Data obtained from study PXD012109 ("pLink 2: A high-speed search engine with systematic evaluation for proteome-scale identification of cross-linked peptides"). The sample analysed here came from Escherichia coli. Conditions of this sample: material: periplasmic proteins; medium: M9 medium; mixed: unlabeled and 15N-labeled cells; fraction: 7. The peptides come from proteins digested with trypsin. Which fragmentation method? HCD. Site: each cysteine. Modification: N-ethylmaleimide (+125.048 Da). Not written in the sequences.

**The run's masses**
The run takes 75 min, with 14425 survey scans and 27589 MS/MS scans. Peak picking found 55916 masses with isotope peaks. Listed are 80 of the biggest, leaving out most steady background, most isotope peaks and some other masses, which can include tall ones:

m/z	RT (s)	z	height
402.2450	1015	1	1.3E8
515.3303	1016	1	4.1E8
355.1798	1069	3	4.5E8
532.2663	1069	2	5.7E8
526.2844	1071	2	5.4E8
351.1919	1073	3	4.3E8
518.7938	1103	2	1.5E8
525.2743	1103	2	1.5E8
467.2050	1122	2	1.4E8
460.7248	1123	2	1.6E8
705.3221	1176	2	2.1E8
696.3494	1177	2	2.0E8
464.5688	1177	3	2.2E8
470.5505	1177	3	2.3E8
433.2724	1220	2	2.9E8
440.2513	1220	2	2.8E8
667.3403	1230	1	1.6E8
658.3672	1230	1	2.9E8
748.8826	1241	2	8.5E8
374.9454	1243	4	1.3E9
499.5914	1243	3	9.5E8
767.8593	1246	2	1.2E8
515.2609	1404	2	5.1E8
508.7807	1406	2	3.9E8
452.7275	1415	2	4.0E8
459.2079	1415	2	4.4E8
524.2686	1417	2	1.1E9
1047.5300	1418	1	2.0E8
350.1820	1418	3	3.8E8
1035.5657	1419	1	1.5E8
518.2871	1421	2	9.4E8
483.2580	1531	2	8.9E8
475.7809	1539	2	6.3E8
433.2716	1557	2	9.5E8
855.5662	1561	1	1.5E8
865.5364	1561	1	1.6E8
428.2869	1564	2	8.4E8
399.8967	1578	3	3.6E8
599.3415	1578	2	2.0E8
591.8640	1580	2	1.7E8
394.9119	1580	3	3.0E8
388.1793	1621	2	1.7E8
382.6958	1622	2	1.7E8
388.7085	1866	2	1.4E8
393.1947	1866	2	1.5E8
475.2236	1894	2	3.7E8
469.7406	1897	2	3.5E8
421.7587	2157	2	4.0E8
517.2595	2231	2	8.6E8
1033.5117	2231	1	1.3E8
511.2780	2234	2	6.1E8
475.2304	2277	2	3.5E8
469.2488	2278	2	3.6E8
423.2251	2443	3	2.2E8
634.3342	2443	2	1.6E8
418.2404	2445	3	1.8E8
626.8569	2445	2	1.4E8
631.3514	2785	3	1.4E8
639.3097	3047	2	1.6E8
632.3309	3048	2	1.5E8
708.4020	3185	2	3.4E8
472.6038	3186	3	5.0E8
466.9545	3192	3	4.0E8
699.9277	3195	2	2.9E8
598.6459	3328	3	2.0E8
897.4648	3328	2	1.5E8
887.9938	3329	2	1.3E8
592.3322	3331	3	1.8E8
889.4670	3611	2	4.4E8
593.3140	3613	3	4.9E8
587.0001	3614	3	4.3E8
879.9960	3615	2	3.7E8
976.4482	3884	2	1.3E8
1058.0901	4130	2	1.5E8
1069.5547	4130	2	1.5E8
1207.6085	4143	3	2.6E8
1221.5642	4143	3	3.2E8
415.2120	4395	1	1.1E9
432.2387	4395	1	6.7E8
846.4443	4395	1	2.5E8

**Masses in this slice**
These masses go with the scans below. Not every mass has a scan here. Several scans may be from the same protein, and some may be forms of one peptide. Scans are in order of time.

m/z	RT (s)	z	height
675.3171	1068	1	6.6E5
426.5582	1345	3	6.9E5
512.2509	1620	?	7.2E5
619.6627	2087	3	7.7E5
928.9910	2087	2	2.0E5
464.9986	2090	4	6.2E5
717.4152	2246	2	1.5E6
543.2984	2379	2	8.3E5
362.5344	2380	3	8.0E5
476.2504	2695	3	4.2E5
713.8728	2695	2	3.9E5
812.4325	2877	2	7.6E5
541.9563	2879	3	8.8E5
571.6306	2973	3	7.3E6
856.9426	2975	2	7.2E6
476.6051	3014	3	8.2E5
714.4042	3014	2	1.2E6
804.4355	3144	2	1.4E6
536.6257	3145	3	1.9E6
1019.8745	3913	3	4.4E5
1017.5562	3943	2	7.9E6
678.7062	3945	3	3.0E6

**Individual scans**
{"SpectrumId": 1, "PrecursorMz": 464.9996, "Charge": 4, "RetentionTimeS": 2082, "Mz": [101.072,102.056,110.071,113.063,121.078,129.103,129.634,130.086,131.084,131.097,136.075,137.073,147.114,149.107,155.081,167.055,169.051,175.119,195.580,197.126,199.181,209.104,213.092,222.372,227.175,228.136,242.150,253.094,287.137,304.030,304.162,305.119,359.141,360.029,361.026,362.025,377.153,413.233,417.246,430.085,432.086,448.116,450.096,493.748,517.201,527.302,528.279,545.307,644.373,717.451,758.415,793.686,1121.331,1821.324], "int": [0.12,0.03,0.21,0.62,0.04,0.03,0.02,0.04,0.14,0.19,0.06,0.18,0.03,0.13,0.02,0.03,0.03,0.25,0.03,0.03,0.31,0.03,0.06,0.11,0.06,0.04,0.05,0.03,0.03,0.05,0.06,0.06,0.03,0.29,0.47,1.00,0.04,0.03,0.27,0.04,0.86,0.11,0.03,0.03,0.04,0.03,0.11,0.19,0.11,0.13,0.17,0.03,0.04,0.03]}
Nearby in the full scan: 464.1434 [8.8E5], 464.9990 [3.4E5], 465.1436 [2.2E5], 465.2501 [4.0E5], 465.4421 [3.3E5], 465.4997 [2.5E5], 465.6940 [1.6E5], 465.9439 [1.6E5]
Assigned peaks: [(175.119, "y1"), (304.162, "y2"), (417.246, "y3"), (545.307, "y4"), (644.373, "y5"), (758.415, "y6"), (227.175, "b2"), (493.748, "b9++"), (287.137, "y2-NH3"), (528.279, "y4-NH3"), (199.181, "a2"), (101.072, "imm Q"), (102.056, "imm E"), (110.071, "imm H")]
Peptide candidates:
1. IIQAHDGHNLNVQLER: 0.99
Protein: Energy-dependent translational throttle protein EttA (ettA, P0A9W4)

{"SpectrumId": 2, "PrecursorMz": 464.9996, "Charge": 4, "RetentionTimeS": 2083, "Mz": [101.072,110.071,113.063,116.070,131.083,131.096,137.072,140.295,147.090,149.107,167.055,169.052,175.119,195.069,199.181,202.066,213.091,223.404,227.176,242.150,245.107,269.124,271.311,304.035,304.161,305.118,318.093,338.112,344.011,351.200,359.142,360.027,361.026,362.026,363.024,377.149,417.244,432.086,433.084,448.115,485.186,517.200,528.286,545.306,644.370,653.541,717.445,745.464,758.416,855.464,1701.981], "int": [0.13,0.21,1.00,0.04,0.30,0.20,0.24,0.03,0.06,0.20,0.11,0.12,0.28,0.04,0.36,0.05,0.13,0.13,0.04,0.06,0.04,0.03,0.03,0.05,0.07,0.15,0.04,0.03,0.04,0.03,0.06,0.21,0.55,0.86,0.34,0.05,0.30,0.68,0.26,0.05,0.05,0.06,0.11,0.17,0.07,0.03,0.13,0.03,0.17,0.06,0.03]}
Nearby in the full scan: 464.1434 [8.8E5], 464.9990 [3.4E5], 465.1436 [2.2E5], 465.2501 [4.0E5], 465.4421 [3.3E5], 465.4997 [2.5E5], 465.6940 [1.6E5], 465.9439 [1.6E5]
Same precursor as scan 1 and at about the same time. Recurring here: that scan's b2, y1, y2, y3, y4, y5 and y6.
Assigned peaks: [(175.119, "y1"), (304.161, "y2"), (417.244, "y3"), (545.306, "y4"), (644.370, "y5"), (758.416, "y6"), (227.176, "b2"), (528.286, "y4-NH3"), (199.181, "a2"), (101.072, "imm Q"), (110.071, "imm H")]
Peptide candidates:
1. IIQAHDGHNLNVQLER: 0.90
Protein: Energy-dependent translational throttle protein EttA (ettA, P0A9W4)

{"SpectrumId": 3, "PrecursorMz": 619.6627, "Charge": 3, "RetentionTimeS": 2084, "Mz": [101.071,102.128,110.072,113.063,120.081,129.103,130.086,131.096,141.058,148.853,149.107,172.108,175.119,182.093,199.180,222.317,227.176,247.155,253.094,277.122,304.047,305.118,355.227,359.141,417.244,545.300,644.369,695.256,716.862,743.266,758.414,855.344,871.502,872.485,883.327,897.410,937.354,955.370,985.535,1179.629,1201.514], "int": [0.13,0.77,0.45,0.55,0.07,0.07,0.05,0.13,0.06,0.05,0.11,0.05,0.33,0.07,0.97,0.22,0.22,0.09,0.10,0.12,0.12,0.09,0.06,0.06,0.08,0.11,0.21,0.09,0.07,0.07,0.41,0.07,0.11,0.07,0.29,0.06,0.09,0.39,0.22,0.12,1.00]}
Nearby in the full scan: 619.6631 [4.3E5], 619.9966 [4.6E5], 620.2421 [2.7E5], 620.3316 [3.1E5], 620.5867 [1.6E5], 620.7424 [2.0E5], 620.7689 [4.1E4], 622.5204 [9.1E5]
Same neutral mass as scan 1, at another charge and at about the same time. Recurring here: that scan's b2, y1, y3, y4, y5 and y6.
Assigned peaks: [(175.119, "y1"), (417.244, "y3"), (545.300, "y4"), (644.369, "y5"), (758.414, "y6"), (871.502, "y7"), (985.535, "y8"), (1179.629, "y10"), (227.176, "b2"), (355.227, "b3"), (199.180, "a2"), (101.071, "imm Q"), (110.072, "imm H")]
Peptide candidates:
1. IIQAHDGHNLNVQLER: 0.99
Protein: Energy-dependent translational throttle protein EttA (ettA, P0A9W4)

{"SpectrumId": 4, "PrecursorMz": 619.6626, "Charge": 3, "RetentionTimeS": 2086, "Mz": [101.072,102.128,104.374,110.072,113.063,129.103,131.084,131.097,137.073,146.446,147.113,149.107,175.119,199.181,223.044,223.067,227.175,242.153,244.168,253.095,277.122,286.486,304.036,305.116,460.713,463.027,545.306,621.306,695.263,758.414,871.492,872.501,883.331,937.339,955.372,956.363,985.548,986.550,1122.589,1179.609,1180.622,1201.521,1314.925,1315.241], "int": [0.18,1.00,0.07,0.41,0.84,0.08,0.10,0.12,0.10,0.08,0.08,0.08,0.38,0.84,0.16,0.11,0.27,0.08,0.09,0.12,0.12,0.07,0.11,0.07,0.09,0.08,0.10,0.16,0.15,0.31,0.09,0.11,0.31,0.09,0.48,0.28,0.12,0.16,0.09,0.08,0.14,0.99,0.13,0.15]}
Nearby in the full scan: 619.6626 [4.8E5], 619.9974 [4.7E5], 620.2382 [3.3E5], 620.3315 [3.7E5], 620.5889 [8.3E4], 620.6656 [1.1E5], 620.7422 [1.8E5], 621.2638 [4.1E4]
The same precursor as scan 3 and at about the same time. Shared peaks include scan 3's b2, y1, y4, y6, y7, y8 and y10.
Assigned peaks: [(175.119, "y1"), (545.306, "y4"), (758.414, "y6"), (871.492, "y7"), (985.548, "y8"), (1122.589, "y9"), (1179.609, "y10"), (227.175, "b2"), (199.181, "a2"), (101.072, "imm Q"), (110.072, "imm H")]
Peptide candidates:
1. IIQAHDGHNLNVQLER: 0.99
Protein: Energy-dependent translational throttle protein EttA (ettA, P0A9W4)

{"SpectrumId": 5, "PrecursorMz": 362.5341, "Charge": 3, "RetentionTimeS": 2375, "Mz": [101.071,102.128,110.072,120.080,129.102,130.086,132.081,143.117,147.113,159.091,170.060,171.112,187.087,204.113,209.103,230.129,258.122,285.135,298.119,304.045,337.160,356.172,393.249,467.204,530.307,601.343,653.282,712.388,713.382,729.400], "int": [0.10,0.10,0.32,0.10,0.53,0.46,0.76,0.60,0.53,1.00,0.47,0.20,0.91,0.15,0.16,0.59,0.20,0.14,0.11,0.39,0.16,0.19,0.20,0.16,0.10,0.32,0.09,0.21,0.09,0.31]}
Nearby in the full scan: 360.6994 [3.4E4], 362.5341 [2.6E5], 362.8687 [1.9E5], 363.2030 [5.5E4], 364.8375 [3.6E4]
Assigned peaks: [(147.113, "y1"), (393.249, "y3"), (530.307, "y4"), (601.343, "y5"), (729.400, "y6"), (171.112, "b2"), (129.102, "y1-H2O"), (130.086, "y1-NH3"), (143.117, "a2"), (209.103, "int. AH"), (230.129, "int. AW-CO"), (258.122, "int. AW"), (285.135, "int. HF"), (337.160, "int. QAH"), (356.172, "int. AHF"), (101.071, "imm Q"), (110.072, "imm H"), (120.080, "imm F"), (159.091, "imm W")]
Peptide candidates:
1. VAWQAHFVK: 0.99
Protein: Phosphoenolpyruvate carboxykinase (ATP) (pckA, Q8X733)

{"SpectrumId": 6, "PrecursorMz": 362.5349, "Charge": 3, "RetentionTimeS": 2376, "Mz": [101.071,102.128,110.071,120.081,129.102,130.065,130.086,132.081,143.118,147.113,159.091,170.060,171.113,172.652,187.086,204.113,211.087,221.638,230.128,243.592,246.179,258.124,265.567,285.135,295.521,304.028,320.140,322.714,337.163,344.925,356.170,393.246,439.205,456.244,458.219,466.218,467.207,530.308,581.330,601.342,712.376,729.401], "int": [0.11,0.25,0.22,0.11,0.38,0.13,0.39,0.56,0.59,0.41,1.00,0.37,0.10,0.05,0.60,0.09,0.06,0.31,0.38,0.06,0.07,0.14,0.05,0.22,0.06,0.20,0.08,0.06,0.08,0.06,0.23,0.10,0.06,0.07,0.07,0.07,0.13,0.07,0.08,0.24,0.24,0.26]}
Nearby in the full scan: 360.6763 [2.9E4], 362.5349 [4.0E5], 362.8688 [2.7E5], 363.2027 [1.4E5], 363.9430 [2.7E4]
The same precursor as scan 5 and at about the same time. Shared peaks include that scan's b2, y1, y3, y4, y5 and y6.
Assigned peaks: [(147.113, "y1"), (246.179, "y2"), (393.246, "y3"), (530.308, "y4"), (601.342, "y5"), (729.401, "y6"), (171.113, "b2"), (129.102, "y1-H2O"), (130.086, "y1-NH3"), (712.376, "y6-NH3"), (143.118, "a2"), (230.128, "int. AW-CO"), (258.124, "int. AW"), (285.135, "int. HF"), (337.163, "int. QAH"), (356.170, "int. AHF"), (101.071, "imm Q"), (110.071, "imm H"), (120.081, "imm F"), (159.091, "imm W")]
Peptide candidates:
1. VAWQAHFVK: 0.99
Protein: Phosphoenolpyruvate carboxykinase (ATP) (pckA, Q8X733)

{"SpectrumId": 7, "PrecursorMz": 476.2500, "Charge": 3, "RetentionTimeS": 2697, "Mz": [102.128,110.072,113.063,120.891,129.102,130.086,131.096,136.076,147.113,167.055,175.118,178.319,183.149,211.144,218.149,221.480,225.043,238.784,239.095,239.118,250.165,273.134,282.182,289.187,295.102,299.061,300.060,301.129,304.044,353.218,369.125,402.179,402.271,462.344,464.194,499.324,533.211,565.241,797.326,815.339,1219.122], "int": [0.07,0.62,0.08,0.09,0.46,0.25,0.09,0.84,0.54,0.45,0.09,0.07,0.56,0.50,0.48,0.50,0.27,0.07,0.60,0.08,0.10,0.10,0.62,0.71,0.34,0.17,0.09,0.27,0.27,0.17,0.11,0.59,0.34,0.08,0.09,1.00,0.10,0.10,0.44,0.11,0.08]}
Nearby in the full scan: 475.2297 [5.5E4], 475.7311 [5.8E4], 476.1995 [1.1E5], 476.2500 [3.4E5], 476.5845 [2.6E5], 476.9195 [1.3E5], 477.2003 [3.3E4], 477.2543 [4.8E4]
Assigned peaks: [(147.113, "y1"), (218.149, "y2"), (289.187, "y3"), (402.271, "y4"), (499.324, "y5"), (250.165, "y5++"), (402.179, "b3"), (565.241, "b4"), (815.339, "b6"), (129.102, "y1-H2O"), (130.086, "y1-NH3"), (797.326, "b6-H2O"), (183.149, "int. LP-CO"), (211.144, "int. LP"), (273.134, "int. YH-CO"), (282.182, "int. PLA"), (301.129, "int. YH"), (353.218, "int. PLAA"), (464.194, "int. YHY"), (110.072, "imm H"), (136.076, "imm Y")]
Peptide candidates:
1. TYHYYSLPLAAK: 0.99
Protein: Aconitate hydratase A (acnA, P25516)

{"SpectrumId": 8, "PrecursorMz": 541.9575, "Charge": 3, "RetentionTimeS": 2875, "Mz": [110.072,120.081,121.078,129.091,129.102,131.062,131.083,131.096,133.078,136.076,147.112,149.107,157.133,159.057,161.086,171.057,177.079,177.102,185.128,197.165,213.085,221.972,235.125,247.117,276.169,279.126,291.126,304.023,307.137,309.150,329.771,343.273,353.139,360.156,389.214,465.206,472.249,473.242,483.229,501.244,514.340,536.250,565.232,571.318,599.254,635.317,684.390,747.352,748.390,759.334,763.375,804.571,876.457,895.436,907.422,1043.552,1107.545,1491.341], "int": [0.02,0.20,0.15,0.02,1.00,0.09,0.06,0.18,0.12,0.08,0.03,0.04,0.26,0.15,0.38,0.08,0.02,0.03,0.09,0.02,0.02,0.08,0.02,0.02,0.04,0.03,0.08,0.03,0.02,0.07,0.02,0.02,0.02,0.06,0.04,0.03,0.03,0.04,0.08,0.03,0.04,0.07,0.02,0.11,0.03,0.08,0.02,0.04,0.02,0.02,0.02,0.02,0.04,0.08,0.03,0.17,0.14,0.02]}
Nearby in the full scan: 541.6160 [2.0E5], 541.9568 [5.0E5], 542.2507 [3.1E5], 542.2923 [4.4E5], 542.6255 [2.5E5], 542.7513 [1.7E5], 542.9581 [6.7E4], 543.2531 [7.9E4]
Assigned peaks: [(147.112, "y1"), (536.250, "y5"), (635.317, "y6"), (748.390, "y7"), (1107.545, "y10"), (185.128, "b2"), (389.214, "b4"), (876.457, "b8"), (129.102, "y1-H2O"), (472.249, "y5-CH4SO"), (571.318, "y6-CH4SO"), (1043.552, "y10-CH4SO"), (157.133, "a2"), (360.156, "int. PDF"), (120.081, "imm F")]
Peptide candidates:
1. LAGFKPDFIVM(ox)NGAK: 0.95
Protein: Phosphoenolpyruvate carboxykinase (ATP) (pckA, Q8X733)

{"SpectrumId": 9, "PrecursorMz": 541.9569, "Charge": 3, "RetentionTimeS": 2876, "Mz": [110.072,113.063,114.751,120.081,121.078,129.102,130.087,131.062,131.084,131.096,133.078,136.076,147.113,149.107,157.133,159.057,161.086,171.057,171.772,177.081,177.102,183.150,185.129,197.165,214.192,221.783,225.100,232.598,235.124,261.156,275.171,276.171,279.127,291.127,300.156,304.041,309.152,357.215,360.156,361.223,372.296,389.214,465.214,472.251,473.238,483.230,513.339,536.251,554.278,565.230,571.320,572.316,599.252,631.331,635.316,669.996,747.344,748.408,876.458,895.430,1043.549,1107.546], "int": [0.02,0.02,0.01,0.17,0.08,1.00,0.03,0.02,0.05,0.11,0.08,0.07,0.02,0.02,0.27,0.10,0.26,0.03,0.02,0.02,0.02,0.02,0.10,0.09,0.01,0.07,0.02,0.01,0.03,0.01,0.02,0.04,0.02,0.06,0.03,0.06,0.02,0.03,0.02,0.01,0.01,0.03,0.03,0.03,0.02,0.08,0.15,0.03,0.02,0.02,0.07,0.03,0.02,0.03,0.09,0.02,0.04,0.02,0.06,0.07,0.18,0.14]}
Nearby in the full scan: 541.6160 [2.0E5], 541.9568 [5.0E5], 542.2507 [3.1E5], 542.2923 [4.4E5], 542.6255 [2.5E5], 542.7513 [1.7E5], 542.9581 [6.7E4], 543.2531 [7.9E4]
The same precursor as scan 8 and at about the same time. Recurring here: that scan's b2, b4, b8, y1, y5, y6 and y10.
Assigned peaks: [(147.113, "y1"), (275.171, "y3"), (536.251, "y5"), (635.316, "y6"), (748.408, "y7"), (1107.546, "y10"), (554.278, "y10++"), (185.129, "b2"), (389.214, "b4"), (876.458, "b8"), (129.102, "y1-H2O"), (130.087, "y1-NH3"), (472.251, "y5-CH4SO"), (571.320, "y6-CH4SO"), (1043.549, "y10-CH4SO"), (157.133, "a2"), (361.223, "a4"), (360.156, "int. PDF"), (473.238, "int. PDFI"), (120.081, "imm F")]
Peptide candidates:
1. LAGFKPDFIVM(ox)NGAK: 0.99
Protein: Phosphoenolpyruvate carboxykinase (ATP) (pckA, Q8X733)

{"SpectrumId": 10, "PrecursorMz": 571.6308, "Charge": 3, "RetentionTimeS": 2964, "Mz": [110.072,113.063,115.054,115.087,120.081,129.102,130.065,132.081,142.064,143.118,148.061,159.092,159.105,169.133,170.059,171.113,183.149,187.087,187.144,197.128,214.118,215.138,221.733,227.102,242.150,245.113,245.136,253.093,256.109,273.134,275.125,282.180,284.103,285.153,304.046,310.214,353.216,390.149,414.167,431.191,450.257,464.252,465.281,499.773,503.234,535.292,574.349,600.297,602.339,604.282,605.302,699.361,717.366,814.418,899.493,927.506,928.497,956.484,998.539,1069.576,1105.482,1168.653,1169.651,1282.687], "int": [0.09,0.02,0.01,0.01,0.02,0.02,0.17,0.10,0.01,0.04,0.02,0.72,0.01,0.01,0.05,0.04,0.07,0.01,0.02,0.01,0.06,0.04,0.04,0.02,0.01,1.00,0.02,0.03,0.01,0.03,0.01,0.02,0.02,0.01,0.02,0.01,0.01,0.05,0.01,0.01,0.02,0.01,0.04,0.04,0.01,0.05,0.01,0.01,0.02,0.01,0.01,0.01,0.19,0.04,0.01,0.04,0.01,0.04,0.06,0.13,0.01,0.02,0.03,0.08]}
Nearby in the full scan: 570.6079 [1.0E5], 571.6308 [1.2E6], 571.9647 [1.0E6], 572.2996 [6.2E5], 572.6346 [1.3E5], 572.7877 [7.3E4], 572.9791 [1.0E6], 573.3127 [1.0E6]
Assigned peaks: [(148.061, "y1"), (245.113, "y2"), (431.191, "y3"), (215.138, "b2"), (465.281, "b4"), (602.339, "b5"), (717.366, "b6"), (814.418, "b7"), (927.506, "b8"), (464.252, "b8++"), (998.539, "b9"), (499.773, "b9++"), (1069.576, "b10"), (535.292, "b10++"), (1168.653, "b11"), (1282.687, "b12"), (227.102, "y2-H2O"), (197.128, "b2-H2O"), (310.214, "b3-H2O"), (699.361, "b6-H2O"), (187.144, "a2"), (143.118, "int. AV-CO"), (171.113, "int. AV"), (214.118, "int. VN"), (242.150, "int. AAV"), (253.093, "int. HD"), (275.125, "int. HH"), (282.180, "int. PIA"), (285.153, "int. AVN"), (353.216, "int. PIAA"), (390.149, "int. HHD"), (503.234, "int. IHHD"), (110.072, "imm H"), (159.092, "imm W")]
Peptide candidates:
1. ITIHHDPIAAVNWPE: 0.99
Protein: Cation efflux system protein CusF (cusF, Q8XBY2)

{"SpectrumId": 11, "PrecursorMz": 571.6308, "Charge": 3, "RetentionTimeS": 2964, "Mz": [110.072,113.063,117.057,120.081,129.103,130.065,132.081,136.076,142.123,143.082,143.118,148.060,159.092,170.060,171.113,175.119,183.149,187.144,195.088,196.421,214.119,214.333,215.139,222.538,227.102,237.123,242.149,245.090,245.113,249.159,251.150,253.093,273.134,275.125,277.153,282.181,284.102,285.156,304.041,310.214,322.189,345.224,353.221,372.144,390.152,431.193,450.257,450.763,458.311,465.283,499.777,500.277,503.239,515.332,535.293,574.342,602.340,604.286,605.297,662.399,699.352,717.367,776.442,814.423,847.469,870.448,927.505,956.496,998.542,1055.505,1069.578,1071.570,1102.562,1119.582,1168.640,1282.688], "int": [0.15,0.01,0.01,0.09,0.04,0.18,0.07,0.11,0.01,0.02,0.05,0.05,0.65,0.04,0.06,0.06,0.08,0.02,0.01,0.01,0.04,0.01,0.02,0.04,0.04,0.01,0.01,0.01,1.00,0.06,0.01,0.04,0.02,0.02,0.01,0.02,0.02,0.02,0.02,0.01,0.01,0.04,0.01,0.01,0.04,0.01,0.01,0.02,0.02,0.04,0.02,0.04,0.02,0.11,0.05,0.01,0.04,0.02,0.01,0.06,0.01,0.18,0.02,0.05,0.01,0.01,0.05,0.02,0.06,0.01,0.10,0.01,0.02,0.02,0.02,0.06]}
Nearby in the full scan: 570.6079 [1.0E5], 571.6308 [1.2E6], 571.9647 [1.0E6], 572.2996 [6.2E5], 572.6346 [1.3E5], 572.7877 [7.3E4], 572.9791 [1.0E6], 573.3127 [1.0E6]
The same precursor as scan 10 and at about the same time. Recurring here: scan 10's b9++, b10, b10++, b11, b12, y1, y2 and y3.
Assigned peaks: [(148.060, "y1"), (245.113, "y2"), (431.193, "y3"), (215.139, "b2"), (465.283, "b4"), (602.340, "b5"), (717.367, "b6"), (814.423, "b7"), (927.505, "b8"), (998.542, "b9"), (499.777, "b9++"), (1069.578, "b10"), (535.293, "b10++"), (1168.640, "b11"), (1282.688, "b12"), (227.102, "y2-H2O"), (310.214, "b3-H2O"), (699.352, "b6-H2O"), (187.144, "a2"), (574.342, "a5"), (143.082, "int. AA"), (143.118, "int. AV-CO"), (171.113, "int. AV"), (214.119, "int. VN"), (242.149, "int. AAV"), (251.150, "int. IH"), (253.093, "int. HD"), (275.125, "int. HH"), (282.181, "int. PIA"), (285.156, "int. AVN"), (353.221, "int. PIAA"), (390.152, "int. HHD"), (503.239, "int. IHHD"), (110.072, "imm H"), (159.092, "imm W")]
Peptide candidates:
1. ITIHHDPIAAVNWPE: 0.99
Protein: Cation efflux system protein CusF (cusF, Q8XBY2)

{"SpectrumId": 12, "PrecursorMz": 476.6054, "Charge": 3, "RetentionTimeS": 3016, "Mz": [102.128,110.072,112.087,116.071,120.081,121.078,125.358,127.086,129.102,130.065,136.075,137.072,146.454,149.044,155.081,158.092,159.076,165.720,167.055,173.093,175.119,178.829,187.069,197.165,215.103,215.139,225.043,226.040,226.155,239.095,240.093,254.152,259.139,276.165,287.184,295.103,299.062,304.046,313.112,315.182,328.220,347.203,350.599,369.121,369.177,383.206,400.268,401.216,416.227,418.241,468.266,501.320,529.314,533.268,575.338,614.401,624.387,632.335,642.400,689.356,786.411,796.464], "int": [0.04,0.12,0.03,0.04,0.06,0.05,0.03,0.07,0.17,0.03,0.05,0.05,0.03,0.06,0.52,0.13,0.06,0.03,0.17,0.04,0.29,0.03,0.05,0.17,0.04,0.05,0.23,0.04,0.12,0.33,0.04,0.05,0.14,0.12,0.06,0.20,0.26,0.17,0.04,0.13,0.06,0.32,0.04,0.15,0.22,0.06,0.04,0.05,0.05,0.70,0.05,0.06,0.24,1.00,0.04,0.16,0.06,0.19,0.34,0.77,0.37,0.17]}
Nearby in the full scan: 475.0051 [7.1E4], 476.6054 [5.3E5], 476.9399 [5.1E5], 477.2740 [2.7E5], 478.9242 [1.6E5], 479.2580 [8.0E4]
Assigned peaks: [(175.119, "y1"), (276.165, "y2"), (347.203, "y3"), (418.241, "y4"), (533.268, "y5"), (632.335, "y6"), (689.356, "y7"), (786.411, "y8"), (315.182, "b2"), (158.092, "b2++"), (416.227, "b3"), (529.314, "b4"), (642.400, "b5"), (796.464, "b7"), (259.139, "y2-NH3"), (401.216, "y4-NH3"), (624.387, "b5-H2O"), (287.184, "a2"), (501.320, "a4"), (614.401, "a5"), (127.086, "int. PG-CO"), (155.081, "int. PG"), (159.076, "int. DA-CO"), (173.093, "int. AT"), (187.069, "int. DA"), (215.103, "int. VD"), (215.139, "int. TL"), (328.220, "int. TLL"), (369.177, "int. PGVD"), (112.087, "imm R-NH3")]
Peptide candidates:
1. KWTLLPGVDAATR: 0.99
Protein: Cation efflux system protein CusB (cusB, Q8XEH9)

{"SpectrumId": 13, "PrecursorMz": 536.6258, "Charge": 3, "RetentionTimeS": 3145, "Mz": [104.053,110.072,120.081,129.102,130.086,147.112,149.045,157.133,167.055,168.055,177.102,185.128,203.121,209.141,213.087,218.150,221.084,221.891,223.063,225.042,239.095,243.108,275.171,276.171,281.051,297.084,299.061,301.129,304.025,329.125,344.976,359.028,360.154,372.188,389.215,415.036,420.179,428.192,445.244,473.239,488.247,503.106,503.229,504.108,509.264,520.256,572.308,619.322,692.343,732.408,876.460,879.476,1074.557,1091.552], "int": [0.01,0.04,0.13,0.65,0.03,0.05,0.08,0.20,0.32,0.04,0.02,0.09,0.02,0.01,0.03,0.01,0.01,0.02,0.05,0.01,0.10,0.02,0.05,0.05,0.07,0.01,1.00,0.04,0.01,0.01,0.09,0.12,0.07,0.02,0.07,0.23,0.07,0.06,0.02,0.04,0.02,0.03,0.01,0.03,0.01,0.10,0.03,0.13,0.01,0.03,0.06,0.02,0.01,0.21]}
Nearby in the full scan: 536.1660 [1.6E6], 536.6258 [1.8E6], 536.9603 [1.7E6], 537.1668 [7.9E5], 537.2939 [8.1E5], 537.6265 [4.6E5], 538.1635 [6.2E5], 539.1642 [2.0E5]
Against scan 9, this peptide measures about 15.99 Da lighter. Shared peaks include that scan's b2, b4, b8, y1 and y3. Moved by the same mass: scan 9's y5 to 520.256, y6 to 619.322, y7 to 732.408, y10 to 1091.552.
Assigned peaks: [(147.112, "y1"), (218.150, "y2"), (275.171, "y3"), (520.256, "y5"), (619.322, "y6"), (732.408, "y7"), (879.476, "y8"), (1091.552, "y10"), (185.128, "b2"), (389.215, "b4"), (876.460, "b8"), (129.102, "y1-H2O"), (130.086, "y1-NH3"), (372.188, "y4-NH3"), (503.229, "y5-NH3"), (157.133, "a2"), (243.108, "int. NGA"), (360.154, "int. PDF"), (473.239, "int. PDFI"), (488.247, "int. FKPD"), (572.308, "int. PDFIV"), (104.053, "imm M"), (120.081, "imm F")]
Peptide candidates:
1. LAGFKPDFIVMNGAK: 0.99
Protein: Phosphoenolpyruvate carboxykinase (ATP) (pckA, Q8X733)

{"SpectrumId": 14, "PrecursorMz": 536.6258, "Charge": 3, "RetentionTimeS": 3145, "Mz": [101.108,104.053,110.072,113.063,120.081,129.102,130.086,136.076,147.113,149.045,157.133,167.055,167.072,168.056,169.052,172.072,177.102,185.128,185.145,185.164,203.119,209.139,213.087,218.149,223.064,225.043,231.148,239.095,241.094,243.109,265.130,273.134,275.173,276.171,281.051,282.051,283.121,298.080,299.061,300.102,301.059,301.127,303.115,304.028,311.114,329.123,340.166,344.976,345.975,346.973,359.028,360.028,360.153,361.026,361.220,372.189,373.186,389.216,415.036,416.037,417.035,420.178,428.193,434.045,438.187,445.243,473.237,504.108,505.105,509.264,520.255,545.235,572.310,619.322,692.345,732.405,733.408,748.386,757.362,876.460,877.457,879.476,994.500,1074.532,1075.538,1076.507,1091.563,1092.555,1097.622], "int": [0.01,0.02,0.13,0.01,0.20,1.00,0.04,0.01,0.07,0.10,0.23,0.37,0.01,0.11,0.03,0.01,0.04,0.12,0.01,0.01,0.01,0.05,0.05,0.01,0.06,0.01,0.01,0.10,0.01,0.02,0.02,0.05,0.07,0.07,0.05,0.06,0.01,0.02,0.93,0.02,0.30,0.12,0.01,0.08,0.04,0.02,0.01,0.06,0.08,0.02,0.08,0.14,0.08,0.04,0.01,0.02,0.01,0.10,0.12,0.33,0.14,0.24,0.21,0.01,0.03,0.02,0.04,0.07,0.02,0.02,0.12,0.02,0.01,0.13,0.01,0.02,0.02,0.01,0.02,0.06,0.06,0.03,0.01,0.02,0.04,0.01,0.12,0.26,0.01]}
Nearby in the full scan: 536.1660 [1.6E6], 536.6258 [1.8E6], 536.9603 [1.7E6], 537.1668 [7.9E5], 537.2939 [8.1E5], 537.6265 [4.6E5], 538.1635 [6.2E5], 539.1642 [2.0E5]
Same precursor as scan 13 and at about the same time. Recurring here: scan 13's y1, y2, y3, y5, y6, y7, y8 and y10.
Assigned peaks: [(147.113, "y1"), (218.149, "y2"), (275.173, "y3"), (520.255, "y5"), (619.322, "y6"), (732.405, "y7"), (879.476, "y8"), (994.500, "y9"), (1091.563, "y10"), (185.128, "b2"), (389.216, "b4"), (876.460, "b8"), (129.102, "y1-H2O"), (130.086, "y1-NH3"), (372.189, "y4-NH3"), (1074.532, "y10-NH3"), (157.133, "a2"), (361.220, "a4"), (101.108, "imm K"), (104.053, "imm M"), (120.081, "imm F"), (877.457, "b8 iso1")]
Peptide candidates:
1. LAGFKPDFIVMNGAK: 0.99
Protein: Phosphoenolpyruvate carboxykinase (ATP) (pckA, Q8X733)

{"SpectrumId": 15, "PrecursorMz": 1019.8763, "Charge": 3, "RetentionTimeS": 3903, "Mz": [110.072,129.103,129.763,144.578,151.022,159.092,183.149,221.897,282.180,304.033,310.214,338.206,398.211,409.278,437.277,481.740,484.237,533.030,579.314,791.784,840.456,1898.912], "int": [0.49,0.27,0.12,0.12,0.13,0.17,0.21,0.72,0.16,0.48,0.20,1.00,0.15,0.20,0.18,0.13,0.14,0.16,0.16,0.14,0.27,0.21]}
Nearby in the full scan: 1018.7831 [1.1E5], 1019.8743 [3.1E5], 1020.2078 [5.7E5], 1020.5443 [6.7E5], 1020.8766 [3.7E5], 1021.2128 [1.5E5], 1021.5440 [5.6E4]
Assigned peaks: no ion series assigned
Peptide candidates: not identified

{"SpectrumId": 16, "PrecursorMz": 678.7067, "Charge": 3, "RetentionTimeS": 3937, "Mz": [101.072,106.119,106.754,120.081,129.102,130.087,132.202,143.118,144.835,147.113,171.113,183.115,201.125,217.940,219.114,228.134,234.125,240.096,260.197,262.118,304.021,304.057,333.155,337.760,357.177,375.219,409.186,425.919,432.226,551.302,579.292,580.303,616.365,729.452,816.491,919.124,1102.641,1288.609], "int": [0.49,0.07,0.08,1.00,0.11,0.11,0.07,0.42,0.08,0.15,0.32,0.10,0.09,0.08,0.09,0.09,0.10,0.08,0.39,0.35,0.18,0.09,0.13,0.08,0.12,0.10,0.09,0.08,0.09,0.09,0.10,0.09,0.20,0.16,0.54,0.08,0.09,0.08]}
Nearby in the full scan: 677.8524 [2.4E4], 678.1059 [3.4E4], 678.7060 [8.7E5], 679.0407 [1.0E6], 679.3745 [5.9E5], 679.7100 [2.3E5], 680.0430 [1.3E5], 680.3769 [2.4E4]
Assigned peaks: [(147.113, "y1"), (260.197, "y2"), (375.219, "y3"), (616.365, "y5"), (729.452, "y6"), (816.491, "y7"), (171.113, "b2"), (432.226, "b4"), (579.292, "b5"), (129.102, "y1-H2O"), (130.087, "y1-NH3"), (143.118, "a2"), (201.125, "int. LS"), (219.114, "int. AF"), (228.134, "int. VQ"), (234.125, "int. FN-CO"), (262.118, "int. FN"), (333.155, "int. AFN"), (357.177, "int. LQD"), (409.186, "int. FNF"), (101.072, "imm Q"), (120.081, "imm F")]
Peptide candidates:
1. VAFNFVQQGNLSLLQDIK: 0.99
Protein: Cation efflux system protein CusF (cusF, Q8XBY2)

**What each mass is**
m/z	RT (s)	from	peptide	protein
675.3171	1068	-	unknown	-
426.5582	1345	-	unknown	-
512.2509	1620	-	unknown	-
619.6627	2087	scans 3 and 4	IIQAHDGHNLNVQLER	ettA
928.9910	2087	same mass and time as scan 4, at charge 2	IIQAHDGHNLNVQLER	ettA
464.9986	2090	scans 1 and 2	IIQAHDGHNLNVQLER	ettA
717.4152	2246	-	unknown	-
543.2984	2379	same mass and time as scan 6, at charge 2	VAWQAHFVK	pckA
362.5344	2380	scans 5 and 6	VAWQAHFVK	pckA
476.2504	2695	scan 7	TYHYYSLPLAAK	acnA
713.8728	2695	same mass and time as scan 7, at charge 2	TYHYYSLPLAAK	acnA
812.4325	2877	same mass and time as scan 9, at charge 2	LAGFKPDFIVM(ox)NGAK	pckA
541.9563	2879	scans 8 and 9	LAGFKPDFIVM(ox)NGAK	pckA
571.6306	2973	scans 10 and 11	ITIHHDPIAAVNWPE	cusF
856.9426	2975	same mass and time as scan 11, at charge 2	ITIHHDPIAAVNWPE	cusF
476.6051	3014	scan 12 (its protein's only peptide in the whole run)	KWTLLPGVDAATR	cusB (rests on one peptide)
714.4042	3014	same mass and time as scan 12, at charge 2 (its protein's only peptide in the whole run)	KWTLLPGVDAATR	cusB (rests on one peptide)
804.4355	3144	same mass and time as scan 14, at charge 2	LAGFKPDFIVMNGAK	pckA
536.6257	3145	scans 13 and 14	LAGFKPDFIVMNGAK	pckA
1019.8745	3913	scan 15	unknown	-
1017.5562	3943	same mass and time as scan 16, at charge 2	VAFNFVQQGNLSLLQDIK	cusF
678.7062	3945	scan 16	VAFNFVQQGNLSLLQDIK	cusF

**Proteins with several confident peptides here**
- Scans 5, 6, 8, 9, 13 and 14: 2 peptides of Phosphoenolpyruvate carboxykinase (ATP) (pckA, Q8X733). These scans cover residues 141-149 and 160-174 of its 540 residues.
- Scans 10, 11 and 16: 2 peptides of Cation efflux system protein CusF (cusF, Q8XBY2). These scans cover residues 54-68 and 90-107 of its 110 residues.